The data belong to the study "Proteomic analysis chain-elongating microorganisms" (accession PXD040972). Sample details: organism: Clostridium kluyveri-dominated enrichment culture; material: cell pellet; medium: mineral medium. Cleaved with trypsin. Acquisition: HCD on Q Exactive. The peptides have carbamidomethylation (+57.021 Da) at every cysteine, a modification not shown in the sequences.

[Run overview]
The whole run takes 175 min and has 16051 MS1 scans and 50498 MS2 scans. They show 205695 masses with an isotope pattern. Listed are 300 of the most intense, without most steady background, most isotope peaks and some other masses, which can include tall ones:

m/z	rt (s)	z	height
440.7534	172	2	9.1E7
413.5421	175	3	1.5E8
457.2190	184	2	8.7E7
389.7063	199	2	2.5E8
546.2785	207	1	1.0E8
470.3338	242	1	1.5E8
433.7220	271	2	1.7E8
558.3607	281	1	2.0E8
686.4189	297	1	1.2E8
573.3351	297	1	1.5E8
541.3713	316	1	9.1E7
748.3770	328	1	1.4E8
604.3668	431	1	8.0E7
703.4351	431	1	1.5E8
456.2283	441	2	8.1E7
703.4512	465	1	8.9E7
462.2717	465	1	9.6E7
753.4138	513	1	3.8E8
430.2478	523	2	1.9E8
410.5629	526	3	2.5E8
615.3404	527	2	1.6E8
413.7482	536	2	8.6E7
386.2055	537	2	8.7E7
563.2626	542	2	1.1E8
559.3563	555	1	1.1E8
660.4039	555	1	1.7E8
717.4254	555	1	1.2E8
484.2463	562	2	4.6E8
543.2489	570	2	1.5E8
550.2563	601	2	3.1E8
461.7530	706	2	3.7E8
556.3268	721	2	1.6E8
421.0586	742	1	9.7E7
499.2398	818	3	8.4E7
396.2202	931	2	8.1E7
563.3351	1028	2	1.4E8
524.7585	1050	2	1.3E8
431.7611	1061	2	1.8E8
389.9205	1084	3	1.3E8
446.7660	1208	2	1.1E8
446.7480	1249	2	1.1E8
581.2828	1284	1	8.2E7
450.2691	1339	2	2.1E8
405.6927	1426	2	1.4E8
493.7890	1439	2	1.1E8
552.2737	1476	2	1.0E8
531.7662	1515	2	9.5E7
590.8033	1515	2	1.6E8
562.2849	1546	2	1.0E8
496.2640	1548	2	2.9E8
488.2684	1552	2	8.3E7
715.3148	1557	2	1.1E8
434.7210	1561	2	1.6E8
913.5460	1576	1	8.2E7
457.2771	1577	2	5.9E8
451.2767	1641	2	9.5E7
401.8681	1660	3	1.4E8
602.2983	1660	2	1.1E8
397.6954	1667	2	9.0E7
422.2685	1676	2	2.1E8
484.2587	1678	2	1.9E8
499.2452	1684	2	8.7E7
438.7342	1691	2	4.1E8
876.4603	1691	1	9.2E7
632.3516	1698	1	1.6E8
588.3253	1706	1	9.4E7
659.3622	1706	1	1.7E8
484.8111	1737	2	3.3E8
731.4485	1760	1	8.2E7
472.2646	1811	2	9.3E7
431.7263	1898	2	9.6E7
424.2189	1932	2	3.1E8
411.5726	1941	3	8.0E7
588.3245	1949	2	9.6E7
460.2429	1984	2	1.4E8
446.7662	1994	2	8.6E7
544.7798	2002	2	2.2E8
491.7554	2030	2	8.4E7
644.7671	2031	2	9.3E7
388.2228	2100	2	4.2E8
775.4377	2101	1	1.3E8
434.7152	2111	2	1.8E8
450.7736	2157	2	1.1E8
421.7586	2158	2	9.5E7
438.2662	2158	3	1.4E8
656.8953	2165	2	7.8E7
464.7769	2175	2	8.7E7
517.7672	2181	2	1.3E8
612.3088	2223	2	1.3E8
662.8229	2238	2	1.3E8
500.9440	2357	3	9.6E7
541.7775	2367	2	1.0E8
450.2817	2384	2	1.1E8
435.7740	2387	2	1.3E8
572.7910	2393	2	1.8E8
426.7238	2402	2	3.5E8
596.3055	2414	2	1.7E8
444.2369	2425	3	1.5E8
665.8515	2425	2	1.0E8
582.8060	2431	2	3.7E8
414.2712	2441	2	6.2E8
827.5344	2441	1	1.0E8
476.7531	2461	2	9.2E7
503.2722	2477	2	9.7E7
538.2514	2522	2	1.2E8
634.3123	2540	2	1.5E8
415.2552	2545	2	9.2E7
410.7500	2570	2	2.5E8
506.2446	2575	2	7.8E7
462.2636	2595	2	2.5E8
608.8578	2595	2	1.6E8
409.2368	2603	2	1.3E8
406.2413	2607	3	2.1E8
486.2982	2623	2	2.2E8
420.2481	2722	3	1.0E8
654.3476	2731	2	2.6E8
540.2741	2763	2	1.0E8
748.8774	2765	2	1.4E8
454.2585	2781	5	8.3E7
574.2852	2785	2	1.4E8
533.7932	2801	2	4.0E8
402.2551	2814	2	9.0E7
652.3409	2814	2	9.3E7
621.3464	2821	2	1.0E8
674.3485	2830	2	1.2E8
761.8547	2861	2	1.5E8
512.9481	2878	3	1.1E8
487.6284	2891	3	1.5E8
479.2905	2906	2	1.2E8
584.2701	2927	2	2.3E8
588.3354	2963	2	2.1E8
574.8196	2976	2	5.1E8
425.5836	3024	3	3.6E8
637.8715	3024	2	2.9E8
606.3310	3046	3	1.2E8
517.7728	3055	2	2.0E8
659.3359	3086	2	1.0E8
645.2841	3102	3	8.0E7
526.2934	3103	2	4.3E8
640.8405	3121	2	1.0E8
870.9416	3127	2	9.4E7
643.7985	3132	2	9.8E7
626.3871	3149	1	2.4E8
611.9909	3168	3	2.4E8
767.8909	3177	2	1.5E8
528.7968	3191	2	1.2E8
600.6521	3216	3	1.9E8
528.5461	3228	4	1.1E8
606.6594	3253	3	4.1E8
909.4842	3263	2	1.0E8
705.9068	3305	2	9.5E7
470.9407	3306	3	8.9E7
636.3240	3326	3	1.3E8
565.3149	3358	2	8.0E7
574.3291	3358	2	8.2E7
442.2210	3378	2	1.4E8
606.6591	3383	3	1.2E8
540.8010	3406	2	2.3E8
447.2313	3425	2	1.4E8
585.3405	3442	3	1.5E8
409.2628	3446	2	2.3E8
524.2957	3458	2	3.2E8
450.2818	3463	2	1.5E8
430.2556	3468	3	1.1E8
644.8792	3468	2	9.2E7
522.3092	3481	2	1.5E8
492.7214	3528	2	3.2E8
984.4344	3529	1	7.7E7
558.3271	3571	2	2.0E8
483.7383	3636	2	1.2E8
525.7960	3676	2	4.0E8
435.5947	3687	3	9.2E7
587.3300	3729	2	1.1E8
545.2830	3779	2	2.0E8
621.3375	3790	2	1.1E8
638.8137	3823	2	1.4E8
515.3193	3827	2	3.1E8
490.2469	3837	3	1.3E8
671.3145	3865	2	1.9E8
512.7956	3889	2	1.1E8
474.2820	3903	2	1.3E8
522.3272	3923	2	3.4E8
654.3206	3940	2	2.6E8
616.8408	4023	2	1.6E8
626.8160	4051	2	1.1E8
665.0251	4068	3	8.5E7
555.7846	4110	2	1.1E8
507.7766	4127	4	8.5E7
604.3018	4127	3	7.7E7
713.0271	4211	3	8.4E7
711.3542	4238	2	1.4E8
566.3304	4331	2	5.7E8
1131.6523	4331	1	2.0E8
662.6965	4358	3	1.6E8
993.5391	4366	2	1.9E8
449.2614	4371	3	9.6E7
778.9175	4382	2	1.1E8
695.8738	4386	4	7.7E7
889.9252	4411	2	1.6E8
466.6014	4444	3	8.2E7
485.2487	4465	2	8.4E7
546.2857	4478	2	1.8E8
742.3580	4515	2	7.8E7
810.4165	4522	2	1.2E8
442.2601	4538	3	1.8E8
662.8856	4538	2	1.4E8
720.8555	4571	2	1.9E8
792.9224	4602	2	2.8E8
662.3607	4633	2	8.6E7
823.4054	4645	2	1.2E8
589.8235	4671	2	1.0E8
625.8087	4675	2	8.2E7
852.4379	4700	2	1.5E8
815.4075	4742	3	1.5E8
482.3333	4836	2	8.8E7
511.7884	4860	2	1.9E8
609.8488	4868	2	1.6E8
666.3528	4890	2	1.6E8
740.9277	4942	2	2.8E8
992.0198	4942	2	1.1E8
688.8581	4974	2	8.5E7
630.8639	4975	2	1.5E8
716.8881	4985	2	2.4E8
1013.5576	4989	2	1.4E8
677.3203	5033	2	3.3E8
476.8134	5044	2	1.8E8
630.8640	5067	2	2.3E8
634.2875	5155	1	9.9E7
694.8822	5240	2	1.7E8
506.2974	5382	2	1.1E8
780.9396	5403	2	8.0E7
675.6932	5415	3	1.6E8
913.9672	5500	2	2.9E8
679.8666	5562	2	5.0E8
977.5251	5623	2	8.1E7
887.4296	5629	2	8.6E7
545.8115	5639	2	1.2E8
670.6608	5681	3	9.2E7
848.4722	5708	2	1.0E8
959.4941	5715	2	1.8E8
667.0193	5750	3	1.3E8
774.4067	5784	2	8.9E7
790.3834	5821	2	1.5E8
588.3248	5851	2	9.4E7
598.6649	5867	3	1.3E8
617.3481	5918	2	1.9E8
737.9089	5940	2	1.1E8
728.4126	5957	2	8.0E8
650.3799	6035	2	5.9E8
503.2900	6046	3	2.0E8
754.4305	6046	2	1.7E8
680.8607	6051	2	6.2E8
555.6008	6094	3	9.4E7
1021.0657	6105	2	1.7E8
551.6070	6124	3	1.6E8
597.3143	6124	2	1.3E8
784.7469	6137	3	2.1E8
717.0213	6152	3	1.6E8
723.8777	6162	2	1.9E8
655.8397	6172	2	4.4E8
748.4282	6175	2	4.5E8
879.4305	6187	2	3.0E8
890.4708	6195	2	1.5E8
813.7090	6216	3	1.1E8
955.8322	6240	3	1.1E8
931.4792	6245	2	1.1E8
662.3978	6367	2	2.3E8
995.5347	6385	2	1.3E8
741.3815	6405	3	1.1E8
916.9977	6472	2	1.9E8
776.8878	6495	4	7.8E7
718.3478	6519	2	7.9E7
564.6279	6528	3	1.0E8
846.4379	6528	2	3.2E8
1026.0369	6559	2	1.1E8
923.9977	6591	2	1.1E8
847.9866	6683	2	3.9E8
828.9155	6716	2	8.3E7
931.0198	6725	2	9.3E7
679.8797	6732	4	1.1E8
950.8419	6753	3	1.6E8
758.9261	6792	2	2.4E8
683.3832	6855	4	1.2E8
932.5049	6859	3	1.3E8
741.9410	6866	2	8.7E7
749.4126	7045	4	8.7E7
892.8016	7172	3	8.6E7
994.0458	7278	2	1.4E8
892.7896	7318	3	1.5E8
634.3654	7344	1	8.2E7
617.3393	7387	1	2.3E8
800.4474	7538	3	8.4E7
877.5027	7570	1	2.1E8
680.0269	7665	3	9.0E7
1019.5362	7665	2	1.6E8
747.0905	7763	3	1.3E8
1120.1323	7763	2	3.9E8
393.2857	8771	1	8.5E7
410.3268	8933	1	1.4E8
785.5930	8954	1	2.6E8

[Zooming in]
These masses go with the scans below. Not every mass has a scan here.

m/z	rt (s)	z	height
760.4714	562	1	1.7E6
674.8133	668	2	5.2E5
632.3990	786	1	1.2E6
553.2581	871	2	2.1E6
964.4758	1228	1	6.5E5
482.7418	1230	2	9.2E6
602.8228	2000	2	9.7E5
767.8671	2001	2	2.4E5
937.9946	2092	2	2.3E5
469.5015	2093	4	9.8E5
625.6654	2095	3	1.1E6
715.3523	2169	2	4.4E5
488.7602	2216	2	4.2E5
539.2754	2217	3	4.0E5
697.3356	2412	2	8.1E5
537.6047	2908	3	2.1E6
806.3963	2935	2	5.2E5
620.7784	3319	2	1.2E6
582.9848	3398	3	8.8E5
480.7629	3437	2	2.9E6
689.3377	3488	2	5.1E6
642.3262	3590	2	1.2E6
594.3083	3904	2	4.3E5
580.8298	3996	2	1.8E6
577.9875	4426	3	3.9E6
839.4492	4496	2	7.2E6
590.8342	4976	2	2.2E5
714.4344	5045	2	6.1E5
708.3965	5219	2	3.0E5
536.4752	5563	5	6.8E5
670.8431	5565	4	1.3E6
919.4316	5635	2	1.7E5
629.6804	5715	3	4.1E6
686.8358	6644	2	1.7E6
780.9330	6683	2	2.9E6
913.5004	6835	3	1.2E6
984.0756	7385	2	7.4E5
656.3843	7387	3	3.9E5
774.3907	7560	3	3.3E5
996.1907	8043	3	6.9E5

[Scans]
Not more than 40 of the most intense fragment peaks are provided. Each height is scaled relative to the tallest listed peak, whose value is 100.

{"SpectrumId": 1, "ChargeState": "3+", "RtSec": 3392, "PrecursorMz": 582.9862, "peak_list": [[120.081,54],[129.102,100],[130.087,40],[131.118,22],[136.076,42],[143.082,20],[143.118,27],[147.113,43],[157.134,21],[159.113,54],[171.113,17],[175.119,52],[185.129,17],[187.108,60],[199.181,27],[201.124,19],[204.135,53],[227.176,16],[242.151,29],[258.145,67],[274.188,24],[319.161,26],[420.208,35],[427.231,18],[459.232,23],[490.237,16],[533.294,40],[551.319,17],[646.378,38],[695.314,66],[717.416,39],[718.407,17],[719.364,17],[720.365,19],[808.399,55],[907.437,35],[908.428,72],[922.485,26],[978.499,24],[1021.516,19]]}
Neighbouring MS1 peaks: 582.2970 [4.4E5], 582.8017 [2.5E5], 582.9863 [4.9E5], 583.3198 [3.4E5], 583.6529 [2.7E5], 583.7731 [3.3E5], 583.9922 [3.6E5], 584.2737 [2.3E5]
Putative IDs:
#1 RKEM(+15.99)LQDIAILTDGK (0.99)
Explained peaks: y1-H2O (129.10); y1-NH3 (130.09); y1 (147.11); y2-NH3 (187.11); y2 (204.14); y5-H2O++ (258.15); y3 (319.16); y4 (420.21); b7++ (459.23); y5 (533.29); y6 (646.38); y7 (717.42)

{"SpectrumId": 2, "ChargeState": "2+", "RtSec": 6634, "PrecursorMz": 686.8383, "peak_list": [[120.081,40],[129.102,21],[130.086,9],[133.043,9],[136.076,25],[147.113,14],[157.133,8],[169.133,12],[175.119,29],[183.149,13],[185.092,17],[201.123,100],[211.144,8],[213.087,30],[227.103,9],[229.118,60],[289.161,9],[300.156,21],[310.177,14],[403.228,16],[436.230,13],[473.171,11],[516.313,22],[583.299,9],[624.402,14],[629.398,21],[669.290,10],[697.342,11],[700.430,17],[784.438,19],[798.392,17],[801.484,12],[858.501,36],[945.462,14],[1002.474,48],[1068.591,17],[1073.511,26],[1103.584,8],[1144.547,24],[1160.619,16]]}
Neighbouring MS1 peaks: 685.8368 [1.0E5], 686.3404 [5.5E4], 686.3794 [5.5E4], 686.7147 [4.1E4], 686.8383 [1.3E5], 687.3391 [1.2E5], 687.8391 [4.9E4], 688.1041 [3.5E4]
Putative IDs:
#1 DIAAGFTNFFGGR (0.99)
Explained peaks: immonium F (120.08); y1 (175.12); a2 (201.12); b2 (229.12); y3 (289.16); b3 (300.16); y4 (436.23); y5 (583.30); y6 (697.34); y7 (798.39); y8 (945.46); y9 (1002.47); y10 (1073.51); y11 (1144.55)

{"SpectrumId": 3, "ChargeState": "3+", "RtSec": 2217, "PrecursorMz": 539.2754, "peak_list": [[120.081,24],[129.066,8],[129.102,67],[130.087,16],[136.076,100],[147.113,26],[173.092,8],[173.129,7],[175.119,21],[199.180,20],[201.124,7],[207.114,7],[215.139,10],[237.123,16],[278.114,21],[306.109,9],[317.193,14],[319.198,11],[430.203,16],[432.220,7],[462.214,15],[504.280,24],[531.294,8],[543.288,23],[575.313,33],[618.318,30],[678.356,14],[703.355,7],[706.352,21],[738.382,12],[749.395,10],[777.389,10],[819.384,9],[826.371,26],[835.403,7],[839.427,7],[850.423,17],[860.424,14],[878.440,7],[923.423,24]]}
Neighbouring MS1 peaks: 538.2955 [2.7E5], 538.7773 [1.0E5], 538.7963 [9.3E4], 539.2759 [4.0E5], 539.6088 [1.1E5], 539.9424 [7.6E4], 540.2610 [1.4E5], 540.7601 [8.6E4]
Putative IDs:
#1 SRGELYATYAGQTAK (0.99)
Explained peaks: internal AG (129.07); y1-H2O (129.10); y1-NH3 (130.09); immonium Y (136.08); y1 (147.11); internal AT (173.09); y2-NH3 (201.12); y3 (319.20); b4 (430.20); y5 (504.28); b5 (543.29); y6 (575.31); a6 (678.36); b6 (706.35); y7 (738.38); a7 (749.40); b7 (777.39); y8 (839.43); b8-H2O (860.42); b8 (878.44)

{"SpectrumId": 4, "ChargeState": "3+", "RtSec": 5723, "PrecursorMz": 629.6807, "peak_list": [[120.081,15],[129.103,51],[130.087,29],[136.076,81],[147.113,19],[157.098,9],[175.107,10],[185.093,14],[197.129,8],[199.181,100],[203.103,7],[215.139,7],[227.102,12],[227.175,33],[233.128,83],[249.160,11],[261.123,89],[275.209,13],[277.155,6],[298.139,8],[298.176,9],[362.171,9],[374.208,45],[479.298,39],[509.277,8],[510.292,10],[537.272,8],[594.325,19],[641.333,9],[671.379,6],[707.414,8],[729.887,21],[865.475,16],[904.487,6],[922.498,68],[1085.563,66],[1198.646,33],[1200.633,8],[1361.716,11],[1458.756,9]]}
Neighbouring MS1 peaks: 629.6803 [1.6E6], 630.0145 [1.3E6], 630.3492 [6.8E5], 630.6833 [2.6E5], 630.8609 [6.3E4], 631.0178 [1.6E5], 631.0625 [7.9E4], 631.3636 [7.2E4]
Putative IDs:
#1 ILTTPYLYGGTLDGFKK (0.99)
Explained peaks: immonium F (120.08); y1-H2O (129.10); y1-NH3 (130.09); immonium Y (136.08); y1 (147.11); internal TT-CO (175.11); internal TT-H2O (185.09); internal LT-H2O (197.13); a2 (199.18); internal TT (203.10); internal LT (215.14); b2 (227.18); internal PY-CO (233.13); internal YL-CO (249.16); internal PY (261.12); y2 (275.21); internal YL (277.16); internal TPY (362.17); internal PYL (374.21); y4 (479.30); internal PYLY (537.27); y5 (594.33); b6-H2O (671.38); y6 (707.41); y13++ (729.89); y8 (865.48); y9-H2O (904.49); y9 (922.50); y10 (1085.56); y11 (1198.65); y12 (1361.72); y13 (1458.76)

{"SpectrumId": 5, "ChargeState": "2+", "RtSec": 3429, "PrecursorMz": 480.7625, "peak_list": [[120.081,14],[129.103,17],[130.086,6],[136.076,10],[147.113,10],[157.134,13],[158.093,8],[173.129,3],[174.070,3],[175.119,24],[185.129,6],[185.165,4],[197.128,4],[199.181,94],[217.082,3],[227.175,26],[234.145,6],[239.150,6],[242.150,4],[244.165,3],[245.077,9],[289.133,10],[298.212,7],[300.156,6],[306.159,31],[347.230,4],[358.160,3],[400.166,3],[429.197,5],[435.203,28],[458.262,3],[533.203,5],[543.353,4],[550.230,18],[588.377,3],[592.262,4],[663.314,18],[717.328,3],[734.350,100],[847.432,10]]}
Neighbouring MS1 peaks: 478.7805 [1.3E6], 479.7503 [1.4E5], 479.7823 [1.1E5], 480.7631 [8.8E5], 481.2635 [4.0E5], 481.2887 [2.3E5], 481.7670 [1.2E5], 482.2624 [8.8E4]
Putative IDs:
#1 LIAIDEMR (0.99)
Explained peaks: internal IA-CO (157.13); y1-NH3 (158.09); y1 (175.12); internal IA (185.13); a2 (199.18); internal DE-CO (217.08); b2 (227.18); internal DE (245.08); y2-NH3 (289.13); b3 (298.21); internal AID (300.16); y2 (306.16); internal IDE (358.16); internal AIDE (429.20); y3 (435.20); y4-NH3 (533.20); y4 (550.23); y5 (663.31); y6-NH3 (717.33); y6 (734.35); y7 (847.43)

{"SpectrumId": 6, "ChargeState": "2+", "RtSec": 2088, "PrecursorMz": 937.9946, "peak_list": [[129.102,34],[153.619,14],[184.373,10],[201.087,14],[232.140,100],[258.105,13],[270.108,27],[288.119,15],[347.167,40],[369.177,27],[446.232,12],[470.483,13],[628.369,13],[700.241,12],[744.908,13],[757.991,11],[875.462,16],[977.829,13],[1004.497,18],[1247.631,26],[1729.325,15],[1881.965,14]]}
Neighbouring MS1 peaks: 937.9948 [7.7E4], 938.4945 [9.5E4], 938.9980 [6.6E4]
Putative IDs:
#1 AESVKIDKENTTIVN(+0.98)GR (0.99)
Explained peaks: b2 (201.09); y2 (232.14); b3-H2O (270.11); b3 (288.12); y3 (347.17); b4-H2O (369.18); y4 (446.23); b6 (628.37); y13++ (744.91); y8 (875.46); y9 (1004.50); y11 (1247.63)

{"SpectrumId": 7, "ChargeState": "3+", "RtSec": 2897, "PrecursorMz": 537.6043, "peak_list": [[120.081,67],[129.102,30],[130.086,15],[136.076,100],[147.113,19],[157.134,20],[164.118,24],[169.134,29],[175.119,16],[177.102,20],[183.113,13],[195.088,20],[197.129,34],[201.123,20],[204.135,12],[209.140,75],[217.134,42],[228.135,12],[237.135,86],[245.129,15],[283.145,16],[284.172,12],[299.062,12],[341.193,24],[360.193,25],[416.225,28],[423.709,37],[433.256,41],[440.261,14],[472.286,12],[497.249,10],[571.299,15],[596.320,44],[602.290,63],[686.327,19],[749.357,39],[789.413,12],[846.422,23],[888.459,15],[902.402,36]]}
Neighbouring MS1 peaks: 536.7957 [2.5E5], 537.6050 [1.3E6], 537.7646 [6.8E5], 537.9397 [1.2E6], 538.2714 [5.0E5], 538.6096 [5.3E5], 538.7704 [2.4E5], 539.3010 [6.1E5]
Putative IDs:
#1 HVPVYISEDMVGHK (0.99)
Explained peaks: y1-H2O (129.10); y1-NH3 (130.09); immonium Y (136.08); y1 (147.11); internal VP-CO (169.13); internal IS-H2O (183.11); internal GH (195.09); internal VP (197.13); internal IS (201.12); a2 (209.14); b4++ (217.13); b2 (237.14); y2 (284.17); y3 (341.19); internal PVY (360.19); b4 (433.26); y4 (440.26); y5 (571.30); b5 (596.32); y6 (686.33); y8 (902.40)

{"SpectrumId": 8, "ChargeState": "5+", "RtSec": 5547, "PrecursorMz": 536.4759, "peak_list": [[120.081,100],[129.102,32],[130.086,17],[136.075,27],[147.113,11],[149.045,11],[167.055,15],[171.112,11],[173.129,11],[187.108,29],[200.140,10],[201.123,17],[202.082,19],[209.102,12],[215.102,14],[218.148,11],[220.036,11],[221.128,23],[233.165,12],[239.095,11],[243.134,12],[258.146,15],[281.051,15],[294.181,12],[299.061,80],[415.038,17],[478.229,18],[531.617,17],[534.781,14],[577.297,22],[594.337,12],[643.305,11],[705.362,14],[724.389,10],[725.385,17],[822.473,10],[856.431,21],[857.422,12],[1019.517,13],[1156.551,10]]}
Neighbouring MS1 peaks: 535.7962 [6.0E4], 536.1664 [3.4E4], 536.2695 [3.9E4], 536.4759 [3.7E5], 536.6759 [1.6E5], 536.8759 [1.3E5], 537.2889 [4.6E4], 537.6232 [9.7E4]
Putative IDs:
#1 KEGYVQISNIFLETAENEKEHAK via the M+1 peak (0.90)
Explained peaks: immonium F (120.08); y1-H2O (129.10); y1-NH3 (130.09); immonium Y (136.08); y1 (147.11); y2-H2O (200.14); y2-NH3 (201.12); y2 (218.15); b2 (258.15); b4 (478.23); b5 (577.30); y5-H2O (594.34); y11++ (643.31); b6 (705.36); b9 (1019.52); y10 (1156.55)

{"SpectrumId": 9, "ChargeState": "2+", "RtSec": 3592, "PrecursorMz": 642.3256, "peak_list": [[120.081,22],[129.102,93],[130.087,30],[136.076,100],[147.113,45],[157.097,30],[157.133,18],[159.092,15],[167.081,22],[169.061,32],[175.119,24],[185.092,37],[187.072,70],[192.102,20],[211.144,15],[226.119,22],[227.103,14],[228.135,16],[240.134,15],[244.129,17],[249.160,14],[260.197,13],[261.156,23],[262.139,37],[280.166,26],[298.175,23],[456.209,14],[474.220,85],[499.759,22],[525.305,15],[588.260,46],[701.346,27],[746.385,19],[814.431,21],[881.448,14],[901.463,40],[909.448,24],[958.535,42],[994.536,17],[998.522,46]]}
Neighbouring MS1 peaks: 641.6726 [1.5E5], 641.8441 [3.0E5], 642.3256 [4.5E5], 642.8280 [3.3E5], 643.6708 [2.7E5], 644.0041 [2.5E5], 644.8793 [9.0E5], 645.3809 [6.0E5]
Putative IDs:
#1 EGVPSIINPDDK (0.99)
Explained peaks: y1-H2O (129.10); y1-NH3 (130.09); y1 (147.11); internal GV (157.10); internal PS-H2O (167.08); b2-H2O (169.06); internal PS (185.09); b2 (187.07); internal IN (228.14); y2-H2O (244.13); y2 (262.14); internal PSI-H2O (280.17); internal PSI (298.18); y4-H2O (456.21); y4 (474.22); y9++ (499.76); internal PSIIN (525.31); y5 (588.26); y6 (701.35); y7 (814.43); y8 (901.46); y9 (998.52)

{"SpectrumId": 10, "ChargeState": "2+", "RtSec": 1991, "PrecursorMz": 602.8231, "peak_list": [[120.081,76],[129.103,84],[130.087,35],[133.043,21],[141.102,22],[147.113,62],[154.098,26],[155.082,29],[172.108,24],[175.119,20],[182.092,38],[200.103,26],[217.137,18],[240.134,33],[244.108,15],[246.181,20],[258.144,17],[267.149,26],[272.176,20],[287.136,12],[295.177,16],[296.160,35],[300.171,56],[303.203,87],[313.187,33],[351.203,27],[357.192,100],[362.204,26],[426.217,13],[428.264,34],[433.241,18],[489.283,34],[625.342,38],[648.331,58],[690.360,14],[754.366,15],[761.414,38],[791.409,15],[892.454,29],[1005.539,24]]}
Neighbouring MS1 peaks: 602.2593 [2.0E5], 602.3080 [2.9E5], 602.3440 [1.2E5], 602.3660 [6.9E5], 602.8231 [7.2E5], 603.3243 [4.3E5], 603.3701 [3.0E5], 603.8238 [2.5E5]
Putative IDs:
#1 QALMLSQASQK (0.99)
Explained peaks: y1-H2O (129.10); y1-NH3 (130.09); y1 (147.11); a2 (172.11); b2-H2O (182.09); b2 (200.10); y2-NH3 (258.14); internal SQA (287.14); b3-H2O (295.18); b3-NH3 (296.16); b3 (313.19); y3 (362.20); b4-H2O (426.22); y4 (433.24); y6 (648.33); y7 (761.41); y8 (892.45); y9 (1005.54)

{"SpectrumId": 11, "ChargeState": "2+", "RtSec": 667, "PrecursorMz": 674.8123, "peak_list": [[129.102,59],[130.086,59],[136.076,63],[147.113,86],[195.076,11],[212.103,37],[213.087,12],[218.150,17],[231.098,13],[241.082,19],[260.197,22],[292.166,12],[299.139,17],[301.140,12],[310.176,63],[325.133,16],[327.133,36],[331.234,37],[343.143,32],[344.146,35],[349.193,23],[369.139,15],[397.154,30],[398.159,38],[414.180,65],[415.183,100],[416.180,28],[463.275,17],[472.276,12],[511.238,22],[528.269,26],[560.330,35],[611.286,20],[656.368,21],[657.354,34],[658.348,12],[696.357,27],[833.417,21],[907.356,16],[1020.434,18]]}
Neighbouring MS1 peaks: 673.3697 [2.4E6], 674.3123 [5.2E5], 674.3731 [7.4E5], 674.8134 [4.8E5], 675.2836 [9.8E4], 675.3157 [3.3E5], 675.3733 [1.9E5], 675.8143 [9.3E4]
Putative IDs:
#1 EEQQHGESIYK via the M+1 peak (0.90)
Explained peaks: y1-H2O (129.10); y1-NH3 (130.09); immonium Y (136.08); y1 (147.11); a2 (231.10); b2-H2O (241.08); y2-H2O (292.17); y2 (310.18); b3-H2O (369.14); y6 (696.36); y7 (833.42); b8-H2O (907.36); b9-H2O (1020.43)

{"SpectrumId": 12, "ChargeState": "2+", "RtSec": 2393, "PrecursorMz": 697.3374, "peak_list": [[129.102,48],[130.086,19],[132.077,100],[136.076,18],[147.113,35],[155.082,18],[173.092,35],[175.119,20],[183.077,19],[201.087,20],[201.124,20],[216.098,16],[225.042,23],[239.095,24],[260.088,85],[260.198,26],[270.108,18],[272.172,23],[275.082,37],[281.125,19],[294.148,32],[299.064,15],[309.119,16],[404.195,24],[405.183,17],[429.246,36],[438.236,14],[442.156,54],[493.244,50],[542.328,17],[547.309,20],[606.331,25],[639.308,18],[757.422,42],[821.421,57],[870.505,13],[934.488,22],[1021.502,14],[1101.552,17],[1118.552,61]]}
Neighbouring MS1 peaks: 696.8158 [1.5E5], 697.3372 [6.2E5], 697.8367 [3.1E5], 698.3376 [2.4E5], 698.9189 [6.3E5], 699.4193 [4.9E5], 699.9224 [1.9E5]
Putative IDs:
#1 EASGDISQIAQM(+15.99)K (0.99)
Explained peaks: y1-H2O (129.10); y1-NH3 (130.09); y1 (147.11); a2 (173.09); b2-H2O (183.08); b2 (201.09); internal ASG (216.10); internal SGD (260.09); b3-H2O (270.11); y2 (294.15); y3-H2O (404.20); y3-NH3 (405.18); y4-CH4SO (429.25); b5-H2O (442.16); y4 (493.24); y5-CH4SO (542.33); y5 (606.33); y7-CH4SO (757.42); y7 (821.42); y8-CH4SO (870.51)

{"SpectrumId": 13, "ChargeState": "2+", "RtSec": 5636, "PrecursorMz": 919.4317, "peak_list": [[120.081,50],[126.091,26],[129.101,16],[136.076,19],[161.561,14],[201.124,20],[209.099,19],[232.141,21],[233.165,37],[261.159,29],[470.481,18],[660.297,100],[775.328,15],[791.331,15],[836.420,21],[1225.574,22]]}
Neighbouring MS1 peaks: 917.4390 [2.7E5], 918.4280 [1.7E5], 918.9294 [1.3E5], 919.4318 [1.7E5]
Putative IDs:
#1 FLVEDNMIVDPSEDGR via the M+2 peak (0.90)
Explained peaks: immonium F (120.08); y2 (232.14); a2 (233.17); b2 (261.16); y6 (660.30); y7 (775.33)

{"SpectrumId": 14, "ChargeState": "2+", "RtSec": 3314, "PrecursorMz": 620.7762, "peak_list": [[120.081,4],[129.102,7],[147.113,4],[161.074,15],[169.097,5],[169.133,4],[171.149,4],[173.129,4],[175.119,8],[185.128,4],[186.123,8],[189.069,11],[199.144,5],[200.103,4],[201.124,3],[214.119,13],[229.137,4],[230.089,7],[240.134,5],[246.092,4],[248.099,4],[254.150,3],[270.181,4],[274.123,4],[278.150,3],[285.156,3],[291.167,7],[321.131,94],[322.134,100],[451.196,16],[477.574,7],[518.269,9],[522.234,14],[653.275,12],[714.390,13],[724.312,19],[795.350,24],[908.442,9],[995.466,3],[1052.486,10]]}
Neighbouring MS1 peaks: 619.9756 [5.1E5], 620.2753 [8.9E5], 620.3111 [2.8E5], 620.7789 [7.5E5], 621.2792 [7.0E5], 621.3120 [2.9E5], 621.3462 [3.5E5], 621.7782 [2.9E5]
Putative IDs:
#1 GMGSLAAMACGSK (0.99)
Explained peaks: y1-H2O (129.10); y1 (147.11); a2 (161.07); b2 (189.07); b3 (246.09); internal AAM (274.12); y3 (291.17); y4 (451.20); y5 (522.23); y6 (653.28); y7 (724.31); y8 (795.35); y9 (908.44); y10 (995.47); y11 (1052.49)

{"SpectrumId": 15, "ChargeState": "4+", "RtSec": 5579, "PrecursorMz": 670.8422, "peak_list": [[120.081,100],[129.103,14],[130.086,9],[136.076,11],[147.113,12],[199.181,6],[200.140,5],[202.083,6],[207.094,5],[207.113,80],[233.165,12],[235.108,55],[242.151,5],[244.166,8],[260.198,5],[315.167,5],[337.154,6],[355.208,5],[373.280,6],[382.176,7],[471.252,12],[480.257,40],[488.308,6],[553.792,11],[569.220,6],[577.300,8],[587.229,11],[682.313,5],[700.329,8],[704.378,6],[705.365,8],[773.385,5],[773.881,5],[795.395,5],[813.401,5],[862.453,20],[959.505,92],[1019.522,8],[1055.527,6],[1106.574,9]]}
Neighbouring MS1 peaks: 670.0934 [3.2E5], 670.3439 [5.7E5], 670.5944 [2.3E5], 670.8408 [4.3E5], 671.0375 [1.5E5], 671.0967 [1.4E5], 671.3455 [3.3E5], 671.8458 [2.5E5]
Putative IDs:
#1 KEGYVQISNIFLETAENEKEHAK via the M+3 peak (0.80)
#2 KEGYVQISNIFLETAEN(+0.98)EKEHAK via the M+2 peak (0.05)
Explained peaks under the best match: immonium F (120.08); y1-H2O (129.10); y1-NH3 (130.09); immonium Y (136.08); y1 (147.11); y2-H2O (200.14); b3 (315.17); y3 (355.21); b5 (577.30); b6 (705.37); y13++ (773.39); y13++ iso1 (773.88); b9 (1019.52); y9 (1055.53)

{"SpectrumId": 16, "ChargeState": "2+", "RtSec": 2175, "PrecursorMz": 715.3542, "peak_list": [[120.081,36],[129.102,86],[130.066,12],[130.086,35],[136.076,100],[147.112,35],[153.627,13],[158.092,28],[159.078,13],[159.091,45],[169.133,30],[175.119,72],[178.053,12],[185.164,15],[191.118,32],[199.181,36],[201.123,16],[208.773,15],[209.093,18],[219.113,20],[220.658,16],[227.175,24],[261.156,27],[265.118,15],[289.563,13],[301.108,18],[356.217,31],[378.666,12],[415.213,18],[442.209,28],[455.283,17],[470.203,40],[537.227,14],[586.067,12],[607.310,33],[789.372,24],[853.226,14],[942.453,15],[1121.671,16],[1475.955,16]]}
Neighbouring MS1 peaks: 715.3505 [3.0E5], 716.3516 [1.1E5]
Putative IDs: no confident match

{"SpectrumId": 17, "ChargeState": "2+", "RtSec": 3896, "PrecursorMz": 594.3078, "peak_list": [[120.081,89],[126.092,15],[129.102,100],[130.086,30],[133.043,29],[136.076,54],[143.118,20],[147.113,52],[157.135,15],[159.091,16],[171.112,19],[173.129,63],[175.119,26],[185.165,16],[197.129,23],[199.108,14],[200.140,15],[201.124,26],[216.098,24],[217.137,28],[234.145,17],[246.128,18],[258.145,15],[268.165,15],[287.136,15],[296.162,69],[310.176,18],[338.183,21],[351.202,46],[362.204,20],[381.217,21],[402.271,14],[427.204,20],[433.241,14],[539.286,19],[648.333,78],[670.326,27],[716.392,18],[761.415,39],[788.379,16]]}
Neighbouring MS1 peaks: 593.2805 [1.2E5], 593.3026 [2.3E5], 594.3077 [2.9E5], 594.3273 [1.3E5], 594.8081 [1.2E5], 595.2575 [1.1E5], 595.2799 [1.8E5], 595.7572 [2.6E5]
Relative to scan 10, the neutral mass is about 17.03 Da lighter. Shared peaks include scan 10's y1, y3, y4, y6 and y7. Moved by the same mass: that scan's b3 to 296.16.
Putative IDs:
#1 (-17.03)-QALMLSQASQK (0.99)
Explained peaks: y1-H2O (129.10); y1-NH3 (130.09); y1 (147.11); y2-NH3 (258.15); a3 (268.17); internal SQA (287.14); b3 (296.16); y3 (362.20); y7++ (381.22); b4 (427.20); y4 (433.24); y6 (648.33); y7 (761.42)

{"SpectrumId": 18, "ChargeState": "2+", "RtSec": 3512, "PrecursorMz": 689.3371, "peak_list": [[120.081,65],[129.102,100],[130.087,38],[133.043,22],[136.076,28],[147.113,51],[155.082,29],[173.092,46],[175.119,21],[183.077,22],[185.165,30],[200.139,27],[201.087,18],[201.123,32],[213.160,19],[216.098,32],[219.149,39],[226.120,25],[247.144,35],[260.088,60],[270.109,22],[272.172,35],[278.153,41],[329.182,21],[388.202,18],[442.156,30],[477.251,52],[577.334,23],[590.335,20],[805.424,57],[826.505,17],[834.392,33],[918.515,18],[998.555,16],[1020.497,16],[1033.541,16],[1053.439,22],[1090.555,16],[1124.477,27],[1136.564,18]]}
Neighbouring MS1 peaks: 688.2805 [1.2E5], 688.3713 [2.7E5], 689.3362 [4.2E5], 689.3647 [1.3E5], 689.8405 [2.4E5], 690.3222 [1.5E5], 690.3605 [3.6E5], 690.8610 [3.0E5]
Compared with scan 12, the neutral mass is about 16.00 Da lighter. Recurring here: that scan's b2 and y1. Moved by the same mass: that scan's y2 to 278.15, y4 to 477.25, y5 to 590.34, y7 to 805.42.
Putative IDs:
#1 EASGDISQIAQMK (0.99)
Explained peaks: y1-H2O (129.10); y1-NH3 (130.09); y1 (147.11); a2 (173.09); b2-H2O (183.08); b2 (201.09); internal ASG (216.10); internal SGD (260.09); b3-H2O (270.11); y2 (278.15); internal ISQ (329.18); y3-H2O (388.20); b5-H2O (442.16); y4 (477.25); y5 (590.34); y7 (805.42); y8 (918.52); y9 (1033.54); y10 (1090.56)

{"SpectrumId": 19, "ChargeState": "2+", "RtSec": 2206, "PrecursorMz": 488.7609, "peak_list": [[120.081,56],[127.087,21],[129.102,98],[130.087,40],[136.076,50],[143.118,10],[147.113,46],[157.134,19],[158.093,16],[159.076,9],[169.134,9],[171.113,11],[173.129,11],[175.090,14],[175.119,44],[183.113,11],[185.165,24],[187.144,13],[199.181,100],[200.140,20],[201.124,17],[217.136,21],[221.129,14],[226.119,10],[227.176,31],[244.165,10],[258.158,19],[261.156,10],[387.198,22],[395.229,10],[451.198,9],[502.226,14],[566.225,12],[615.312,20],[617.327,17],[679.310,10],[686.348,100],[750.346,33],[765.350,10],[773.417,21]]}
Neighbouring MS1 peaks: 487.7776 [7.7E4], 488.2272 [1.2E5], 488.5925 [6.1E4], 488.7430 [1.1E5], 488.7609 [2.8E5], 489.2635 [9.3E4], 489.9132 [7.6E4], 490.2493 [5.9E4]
Compared with scan 5, the neutral mass is about 16.00 Da heavier. Shared peaks include scan 5's b2 and y1. Shifted by that mass: that scan's y3 to 451.20, y4 to 566.23, y5 to 679.31, y6 to 750.35.
Putative IDs:
#1 LIAIDEM(+15.99)R (0.99)
Explained peaks: y1-NH3 (158.09); y1 (175.12); a2 (199.18); b2 (227.18); y2-CH4SO (258.16); y3-CH4SO (387.20); y3 (451.20); y4-CH4SO (502.23); y4 (566.23); y5-CH4SO (615.31); y5 (679.31); y6-CH4SO (686.35); y6 (750.35)

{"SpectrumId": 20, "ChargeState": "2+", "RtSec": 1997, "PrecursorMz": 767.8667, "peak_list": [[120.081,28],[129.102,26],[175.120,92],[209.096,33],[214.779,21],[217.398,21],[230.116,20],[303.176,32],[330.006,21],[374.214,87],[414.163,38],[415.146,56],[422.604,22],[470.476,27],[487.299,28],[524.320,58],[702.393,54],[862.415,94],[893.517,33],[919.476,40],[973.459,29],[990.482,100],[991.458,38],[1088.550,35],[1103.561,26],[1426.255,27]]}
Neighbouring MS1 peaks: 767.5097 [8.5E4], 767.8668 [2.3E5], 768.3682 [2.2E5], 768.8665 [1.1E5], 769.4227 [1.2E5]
Putative IDs:
#1 QSTDLQCNTIAQR (0.99)
Explained peaks: y1 (175.12); y2 (303.18); y3 (374.21); b4-H2O (414.16); b4-NH3 (415.15); y4 (487.30); y6 (702.39); y7 (862.42); y8-NH3 (973.46); y8 (990.48); y9 (1103.56)

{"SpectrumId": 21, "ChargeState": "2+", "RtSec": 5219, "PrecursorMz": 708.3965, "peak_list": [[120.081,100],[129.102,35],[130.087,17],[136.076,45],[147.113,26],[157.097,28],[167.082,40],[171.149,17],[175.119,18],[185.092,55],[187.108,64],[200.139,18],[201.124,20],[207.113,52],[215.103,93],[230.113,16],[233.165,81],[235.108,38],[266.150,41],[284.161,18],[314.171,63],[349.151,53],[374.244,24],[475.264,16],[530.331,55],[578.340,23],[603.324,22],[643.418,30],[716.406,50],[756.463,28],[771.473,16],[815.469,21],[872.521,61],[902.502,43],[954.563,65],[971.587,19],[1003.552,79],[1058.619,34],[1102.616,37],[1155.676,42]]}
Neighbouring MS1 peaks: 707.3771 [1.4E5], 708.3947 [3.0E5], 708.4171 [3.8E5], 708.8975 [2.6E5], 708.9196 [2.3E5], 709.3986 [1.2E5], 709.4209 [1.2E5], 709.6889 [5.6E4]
Putative IDs:
#1 DVVVTSVLQTAAGR (0.99)
Explained peaks: y1 (175.12); a2 (187.11); b2 (215.10); b3 (314.17); y5 (475.26); y6 (603.32); y7 (716.41); y8 (815.47); y9 (902.50); y10 (1003.55); y11 (1102.62)

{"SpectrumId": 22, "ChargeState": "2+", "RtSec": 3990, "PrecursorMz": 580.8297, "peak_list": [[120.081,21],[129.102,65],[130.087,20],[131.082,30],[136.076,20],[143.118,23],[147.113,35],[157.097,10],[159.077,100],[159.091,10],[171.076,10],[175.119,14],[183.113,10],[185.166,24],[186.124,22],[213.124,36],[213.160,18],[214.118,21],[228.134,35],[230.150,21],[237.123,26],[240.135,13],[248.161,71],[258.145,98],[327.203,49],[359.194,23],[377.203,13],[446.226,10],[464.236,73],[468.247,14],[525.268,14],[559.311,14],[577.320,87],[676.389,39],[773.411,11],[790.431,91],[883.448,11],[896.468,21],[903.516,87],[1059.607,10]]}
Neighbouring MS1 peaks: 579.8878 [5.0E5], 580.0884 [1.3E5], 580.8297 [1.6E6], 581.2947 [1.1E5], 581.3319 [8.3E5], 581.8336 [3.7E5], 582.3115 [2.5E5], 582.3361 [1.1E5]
Putative IDs:
#1 TGVLNVLSETK (0.99)
Explained peaks: y1-H2O (129.10); y1-NH3 (130.09); a2 (131.08); y1 (147.11); internal GV (157.10); b2 (159.08); internal VL-CO (185.17); internal NV-CO (186.12); internal VL (213.16); internal NV (214.12); internal LN (228.13); a3 (230.15); b3-H2O (240.14); y2 (248.16); b3 (258.15); internal VLN (327.20); y3-H2O (359.19); y3 (377.20); y4-H2O (446.23); y4 (464.24); b5-NH3 (468.25); y5-H2O (559.31); y5 (577.32); y6 (676.39); y7-NH3 (773.41); y7 (790.43); b9-NH3 (896.47); y8 (903.52); y10 (1059.61)

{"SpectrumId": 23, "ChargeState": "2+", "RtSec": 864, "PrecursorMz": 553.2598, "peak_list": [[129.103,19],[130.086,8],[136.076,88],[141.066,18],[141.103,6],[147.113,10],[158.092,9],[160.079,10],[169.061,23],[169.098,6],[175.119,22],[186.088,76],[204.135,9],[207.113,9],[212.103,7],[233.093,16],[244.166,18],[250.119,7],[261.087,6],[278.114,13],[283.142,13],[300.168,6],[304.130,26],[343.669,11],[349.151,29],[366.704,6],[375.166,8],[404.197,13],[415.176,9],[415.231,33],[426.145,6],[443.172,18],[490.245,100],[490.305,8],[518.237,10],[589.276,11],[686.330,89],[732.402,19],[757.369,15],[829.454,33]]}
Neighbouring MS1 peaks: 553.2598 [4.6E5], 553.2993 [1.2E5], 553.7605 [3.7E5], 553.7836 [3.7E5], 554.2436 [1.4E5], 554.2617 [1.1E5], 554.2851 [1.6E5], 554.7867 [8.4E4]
Putative IDs:
#1 ANYAPANCPK (0.99)
Explained peaks: y1-H2O (129.10); y1-NH3 (130.09); immonium Y (136.08); internal AP-CO (141.10); y1 (147.11); a2 (158.09); b2-NH3 (169.06); internal AP (169.10); b2 (186.09); y2 (244.17); internal NY-CO (250.12); internal NY (278.11); internal PAN (283.14); y6++ (343.67); b3 (349.15); y3 (404.20); internal PANC (443.17); y4 (518.24); y5 (589.28); y6 (686.33); y7 (757.37)

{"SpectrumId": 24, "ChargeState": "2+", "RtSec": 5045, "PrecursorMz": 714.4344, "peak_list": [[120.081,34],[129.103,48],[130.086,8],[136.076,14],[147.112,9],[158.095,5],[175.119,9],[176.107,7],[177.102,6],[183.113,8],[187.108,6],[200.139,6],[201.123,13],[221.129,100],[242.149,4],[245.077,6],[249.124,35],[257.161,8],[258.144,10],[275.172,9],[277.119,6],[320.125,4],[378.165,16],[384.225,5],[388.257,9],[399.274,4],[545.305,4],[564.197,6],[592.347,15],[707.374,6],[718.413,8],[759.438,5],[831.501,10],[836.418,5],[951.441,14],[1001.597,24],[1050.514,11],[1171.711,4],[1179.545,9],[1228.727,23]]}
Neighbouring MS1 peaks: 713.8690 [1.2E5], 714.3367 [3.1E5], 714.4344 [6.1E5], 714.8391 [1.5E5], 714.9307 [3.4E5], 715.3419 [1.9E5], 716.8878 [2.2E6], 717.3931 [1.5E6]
Putative IDs:
#1 AKGGIGLIITEVTR (0.90)
Explained peaks: y1-NH3 (158.10); y1 (175.12); b2-NH3 (183.11); b2 (200.14); b3 (257.16); y6 (718.41); y7 (831.50); y9 (1001.60); y11 (1171.71); y12 (1228.73)

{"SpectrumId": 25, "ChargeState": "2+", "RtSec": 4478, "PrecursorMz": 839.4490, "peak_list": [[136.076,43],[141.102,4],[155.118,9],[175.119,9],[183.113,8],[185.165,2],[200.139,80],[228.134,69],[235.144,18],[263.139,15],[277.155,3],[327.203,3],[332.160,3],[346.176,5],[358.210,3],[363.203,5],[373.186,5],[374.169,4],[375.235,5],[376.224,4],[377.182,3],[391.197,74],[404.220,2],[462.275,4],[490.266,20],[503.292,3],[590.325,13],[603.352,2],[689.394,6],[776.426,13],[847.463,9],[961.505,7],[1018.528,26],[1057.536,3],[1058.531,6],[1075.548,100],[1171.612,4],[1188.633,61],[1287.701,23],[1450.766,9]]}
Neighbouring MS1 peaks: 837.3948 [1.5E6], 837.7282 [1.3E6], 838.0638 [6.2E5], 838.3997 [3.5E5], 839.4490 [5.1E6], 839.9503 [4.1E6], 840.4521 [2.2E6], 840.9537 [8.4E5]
Putative IDs:
#1 NIYVIGGNASVSQSIR (0.75)
Explained peaks: immonium Y (136.08); y1 (175.12); a2 (200.14); b2 (228.13); internal YV-CO (235.14); internal YV (263.14); internal IY (277.16); internal VIGG (327.20); y3-NH3 (358.21); a3 (363.20); b3-H2O (373.19); b3-NH3 (374.17); y3 (375.24); internal IYV (376.22); b3 (391.20); b4 (490.27); y4 (503.29); y5 (590.33); b5 (603.35); y6 (689.39); y7 (776.43); y8 (847.46); y9 (961.51); y10 (1018.53); y11-H2O (1057.54); y11-NH3 (1058.53); y11 (1075.55); y12-NH3 (1171.61); y12 (1188.63); y13 (1287.70); y14 (1450.77)

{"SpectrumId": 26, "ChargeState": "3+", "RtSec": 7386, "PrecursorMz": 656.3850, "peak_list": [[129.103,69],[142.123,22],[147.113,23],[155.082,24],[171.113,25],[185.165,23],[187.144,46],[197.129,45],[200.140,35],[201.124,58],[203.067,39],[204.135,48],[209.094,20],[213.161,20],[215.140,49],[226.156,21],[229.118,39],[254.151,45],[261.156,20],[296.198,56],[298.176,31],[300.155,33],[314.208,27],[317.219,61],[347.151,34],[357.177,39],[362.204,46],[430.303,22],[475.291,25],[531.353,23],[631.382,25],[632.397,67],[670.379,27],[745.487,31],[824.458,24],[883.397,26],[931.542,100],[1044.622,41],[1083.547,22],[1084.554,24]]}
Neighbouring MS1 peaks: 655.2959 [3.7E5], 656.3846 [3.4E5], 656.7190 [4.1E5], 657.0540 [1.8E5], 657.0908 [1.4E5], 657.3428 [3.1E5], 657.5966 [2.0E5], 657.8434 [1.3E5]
Putative IDs:
#1 ITVIDQPGVLGEITTILGK (0.99)
Explained peaks: y1-H2O (129.10); y1 (147.11); internal PG (155.08); internal LG (171.11); internal VI-CO (185.17); a2 (187.14); b2-H2O (197.13); internal TV (201.12); y2 (204.14); internal VI (213.16); b2 (215.14); internal PGV (254.15); b3-H2O (296.20); internal LGE (300.16); b3 (314.21); y3 (317.22); internal IDQ (357.18); y4 (430.30); y5 (531.35); y6 (632.40); b6 (670.38); y7 (745.49); b8 (824.46); y9 (931.54); y10 (1044.62)
Probably mixed in: DLGIHSEMISDGVVELVEAGVITNK, 4+, precursor 657.09. Ions: b2 (229.12); y2 (261.16); y3 (362.20); y4 (475.29); y6 (631.38); b8 (883.40)

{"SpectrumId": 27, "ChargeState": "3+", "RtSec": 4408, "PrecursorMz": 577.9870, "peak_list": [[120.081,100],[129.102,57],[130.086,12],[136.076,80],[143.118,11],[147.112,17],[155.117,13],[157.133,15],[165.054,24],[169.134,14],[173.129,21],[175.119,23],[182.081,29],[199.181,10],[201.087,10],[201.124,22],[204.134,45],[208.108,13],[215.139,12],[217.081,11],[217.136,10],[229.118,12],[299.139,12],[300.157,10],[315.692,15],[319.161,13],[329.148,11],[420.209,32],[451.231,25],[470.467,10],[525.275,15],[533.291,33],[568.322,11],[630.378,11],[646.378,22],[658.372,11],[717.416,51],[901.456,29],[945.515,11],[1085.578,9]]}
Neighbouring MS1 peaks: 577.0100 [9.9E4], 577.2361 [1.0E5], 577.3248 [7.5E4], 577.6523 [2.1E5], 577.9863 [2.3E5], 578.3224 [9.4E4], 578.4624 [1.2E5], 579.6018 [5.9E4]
Putative IDs:
#1 RKEMLQDIAILTDGK via the M+1 peak (0.99)
Explained peaks: y1-H2O (129.10); y1-NH3 (130.09); y1 (147.11); y2 (204.13); internal DIA (300.16); y3 (319.16); y4 (420.21); b7++ (451.23); y5 (533.29); a5 (630.38); y6 (646.38); b5 (658.37); y7 (717.42); b7 (901.46); y9 (945.52); b9 (1085.58)

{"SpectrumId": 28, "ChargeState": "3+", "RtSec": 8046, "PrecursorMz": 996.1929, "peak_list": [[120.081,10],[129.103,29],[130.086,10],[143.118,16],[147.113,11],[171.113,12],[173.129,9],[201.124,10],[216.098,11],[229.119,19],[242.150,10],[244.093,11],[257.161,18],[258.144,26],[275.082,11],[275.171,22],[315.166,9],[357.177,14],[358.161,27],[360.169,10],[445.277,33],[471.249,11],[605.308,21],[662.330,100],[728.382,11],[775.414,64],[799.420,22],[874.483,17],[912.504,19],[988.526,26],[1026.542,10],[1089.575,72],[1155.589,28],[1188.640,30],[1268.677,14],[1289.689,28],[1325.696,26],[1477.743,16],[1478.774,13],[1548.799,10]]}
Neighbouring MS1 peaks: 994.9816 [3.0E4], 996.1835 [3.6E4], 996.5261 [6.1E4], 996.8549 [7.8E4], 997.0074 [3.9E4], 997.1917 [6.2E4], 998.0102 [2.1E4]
Putative IDs:
#1 LDELKEALNEIGIAGMTVTNVLGCGIQK (0.99)
Explained peaks: y1-H2O (129.10); y1-NH3 (130.09); internal IG-CO (143.12); y1 (147.11); internal IG (171.11); a2 (201.12); internal TN (216.10); b2 (229.12); internal IQ (242.15); internal NE (244.09); y2-H2O (257.16); y2-NH3 (258.14); internal GCG (275.08); y2 (275.17); internal VTN (315.17); internal LNE (357.18); b3 (358.16); y4 (445.28); b4 (471.25); y5 (605.31); y6 (662.33); b6 (728.38); y7 (775.41); b7 (799.42); y8 (874.48); b8 (912.50); y9 (988.53); b9 (1026.54); y10 (1089.58); b10 (1155.59); y11 (1188.64); b11 (1268.68); y12 (1289.69); b12 (1325.70); y14 (1477.74); y15 (1548.80)

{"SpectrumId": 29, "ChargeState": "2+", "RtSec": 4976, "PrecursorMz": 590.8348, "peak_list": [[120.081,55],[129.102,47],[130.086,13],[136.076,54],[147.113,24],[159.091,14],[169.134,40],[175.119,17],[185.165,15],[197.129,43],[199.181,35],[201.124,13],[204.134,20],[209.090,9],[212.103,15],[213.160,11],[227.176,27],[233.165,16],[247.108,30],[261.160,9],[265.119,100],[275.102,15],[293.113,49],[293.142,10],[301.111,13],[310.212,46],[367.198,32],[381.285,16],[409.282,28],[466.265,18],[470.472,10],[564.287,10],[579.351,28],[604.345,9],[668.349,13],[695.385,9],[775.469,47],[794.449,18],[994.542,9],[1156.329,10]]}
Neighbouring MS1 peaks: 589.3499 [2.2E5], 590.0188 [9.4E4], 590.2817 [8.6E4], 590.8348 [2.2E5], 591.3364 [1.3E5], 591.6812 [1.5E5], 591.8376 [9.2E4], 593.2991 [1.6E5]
Putative IDs:
#1 EYIPVLVYGK (0.99)
Explained peaks: y1-H2O (129.10); y1-NH3 (130.09); immonium Y (136.08); y1 (147.11); internal PV-CO (169.13); internal VL-CO (185.17); internal PV (197.13); y2 (204.13); internal VL (213.16); a2 (265.12); b2-H2O (275.10); b2 (293.11); internal IPV (310.21); y3 (367.20); internal PVLV (409.28); y4 (466.27); y5 (579.35); y7 (775.47)

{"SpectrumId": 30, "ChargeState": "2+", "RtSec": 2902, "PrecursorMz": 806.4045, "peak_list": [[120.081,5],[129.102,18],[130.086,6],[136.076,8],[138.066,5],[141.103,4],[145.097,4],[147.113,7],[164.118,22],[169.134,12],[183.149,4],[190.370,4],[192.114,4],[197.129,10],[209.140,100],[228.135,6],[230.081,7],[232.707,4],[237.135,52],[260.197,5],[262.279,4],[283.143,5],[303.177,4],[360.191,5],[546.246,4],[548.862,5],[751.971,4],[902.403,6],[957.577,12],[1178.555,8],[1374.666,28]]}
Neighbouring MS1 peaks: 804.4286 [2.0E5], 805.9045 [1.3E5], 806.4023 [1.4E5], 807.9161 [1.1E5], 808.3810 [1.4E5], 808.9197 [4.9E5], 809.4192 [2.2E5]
Putative IDs:
#1 HVPVYISEDMVGHK via the M+1 peak (0.85)
Explained peaks: y1-H2O (129.10); y1-NH3 (130.09); immonium Y (136.08); y1 (147.11); internal VP-CO (169.13); internal VP (197.13); a2 (209.14); b2 (237.14); internal PVY (360.19); y8 (902.40); y10 (1178.56); y12 (1374.67)

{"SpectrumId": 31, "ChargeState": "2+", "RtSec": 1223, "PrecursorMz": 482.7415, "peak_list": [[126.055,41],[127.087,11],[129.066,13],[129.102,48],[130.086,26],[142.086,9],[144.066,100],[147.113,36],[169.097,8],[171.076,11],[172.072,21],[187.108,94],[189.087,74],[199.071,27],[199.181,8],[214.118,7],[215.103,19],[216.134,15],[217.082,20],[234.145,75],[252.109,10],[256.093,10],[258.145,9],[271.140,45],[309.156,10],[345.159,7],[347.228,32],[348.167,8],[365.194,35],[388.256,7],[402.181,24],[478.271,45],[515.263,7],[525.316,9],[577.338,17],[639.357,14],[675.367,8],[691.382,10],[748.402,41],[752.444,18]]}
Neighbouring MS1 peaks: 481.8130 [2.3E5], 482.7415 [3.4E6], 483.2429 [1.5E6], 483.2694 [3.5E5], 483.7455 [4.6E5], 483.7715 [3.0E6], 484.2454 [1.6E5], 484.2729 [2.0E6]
Putative IDs:
#1 DTGNVMISK (0.99)
Explained peaks: y1-H2O (129.10); y1-NH3 (130.09); y1 (147.11); internal GN (172.07); a2 (189.09); b2-H2O (199.07); internal NV (214.12); y2-H2O (216.13); b2 (217.08); y2 (234.15); b3-H2O (256.09); internal GNV (271.14); internal NVM (345.16); y3 (347.23); internal GNVM (402.18); y4 (478.27); y5 (577.34); y6 (691.38); y7 (748.40)

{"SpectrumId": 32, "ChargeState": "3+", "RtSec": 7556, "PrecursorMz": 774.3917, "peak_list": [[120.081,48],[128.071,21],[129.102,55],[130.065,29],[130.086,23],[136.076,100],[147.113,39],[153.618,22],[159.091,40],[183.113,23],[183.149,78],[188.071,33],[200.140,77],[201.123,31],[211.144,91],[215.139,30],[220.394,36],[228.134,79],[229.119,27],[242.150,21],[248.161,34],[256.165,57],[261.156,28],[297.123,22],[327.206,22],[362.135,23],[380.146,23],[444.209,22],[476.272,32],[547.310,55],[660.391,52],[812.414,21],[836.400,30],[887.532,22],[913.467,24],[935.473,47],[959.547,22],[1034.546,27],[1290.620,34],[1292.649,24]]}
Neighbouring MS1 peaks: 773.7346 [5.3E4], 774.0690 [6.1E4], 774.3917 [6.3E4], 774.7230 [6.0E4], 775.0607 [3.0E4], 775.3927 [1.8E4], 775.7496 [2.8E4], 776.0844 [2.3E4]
Putative IDs: no peptide assigned

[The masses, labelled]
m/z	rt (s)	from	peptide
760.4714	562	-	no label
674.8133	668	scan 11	EEQQHGESIYK via the M+1 peak
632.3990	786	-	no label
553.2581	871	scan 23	ANYAPANCPK
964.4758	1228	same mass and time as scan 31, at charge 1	DTGNVMISK
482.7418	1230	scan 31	DTGNVMISK
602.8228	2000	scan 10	QALMLSQASQK
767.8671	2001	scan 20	QSTDLQCNTIAQR
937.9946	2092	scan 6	AESVKIDKENTTIVN(+0.98)GR
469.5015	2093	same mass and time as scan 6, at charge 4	AESVKIDKENTTIVN(+0.98)GR
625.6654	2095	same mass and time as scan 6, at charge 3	AESVKIDKENTTIVN(+0.98)GR
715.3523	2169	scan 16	no label
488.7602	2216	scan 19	LIAIDEM(+15.99)R
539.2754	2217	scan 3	SRGELYATYAGQTAK
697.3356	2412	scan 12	EASGDISQIAQM(+15.99)K
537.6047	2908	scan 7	HVPVYISEDMVGHK
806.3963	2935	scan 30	HVPVYISEDMVGHK via the M+1 peak
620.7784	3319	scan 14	GMGSLAAMACGSK
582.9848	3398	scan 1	RKEM(+15.99)LQDIAILTDGK
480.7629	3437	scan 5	LIAIDEMR
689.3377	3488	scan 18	EASGDISQIAQMK
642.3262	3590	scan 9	EGVPSIINPDDK
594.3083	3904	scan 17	(-17.03)-QALMLSQASQK
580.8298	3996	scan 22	TGVLNVLSETK
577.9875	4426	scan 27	RKEMLQDIAILTDGK via the M+1 peak
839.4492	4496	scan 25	NIYVIGGNASVSQSIR (uncertain)
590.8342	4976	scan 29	EYIPVLVYGK
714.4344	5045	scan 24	AKGGIGLIITEVTR
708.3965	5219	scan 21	DVVVTSVLQTAAGR
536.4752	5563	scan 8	KEGYVQISNIFLETAENEKEHAK via the M+1 peak
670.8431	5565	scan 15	KEGYVQISNIFLETAENEKEHAK via the M+3 peak (uncertain)
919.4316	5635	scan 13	FLVEDNMIVDPSEDGR via the M+2 peak
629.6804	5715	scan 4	ILTTPYLYGGTLDGFKK
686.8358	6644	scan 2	DIAAGFTNFFGGR
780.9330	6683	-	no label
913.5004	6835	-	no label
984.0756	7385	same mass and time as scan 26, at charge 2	ITVIDQPGVLGEITTILGK
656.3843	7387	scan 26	ITVIDQPGVLGEITTILGK
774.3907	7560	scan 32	no label
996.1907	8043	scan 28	LDELKEALNEIGIAGMTVTNVLGCGIQK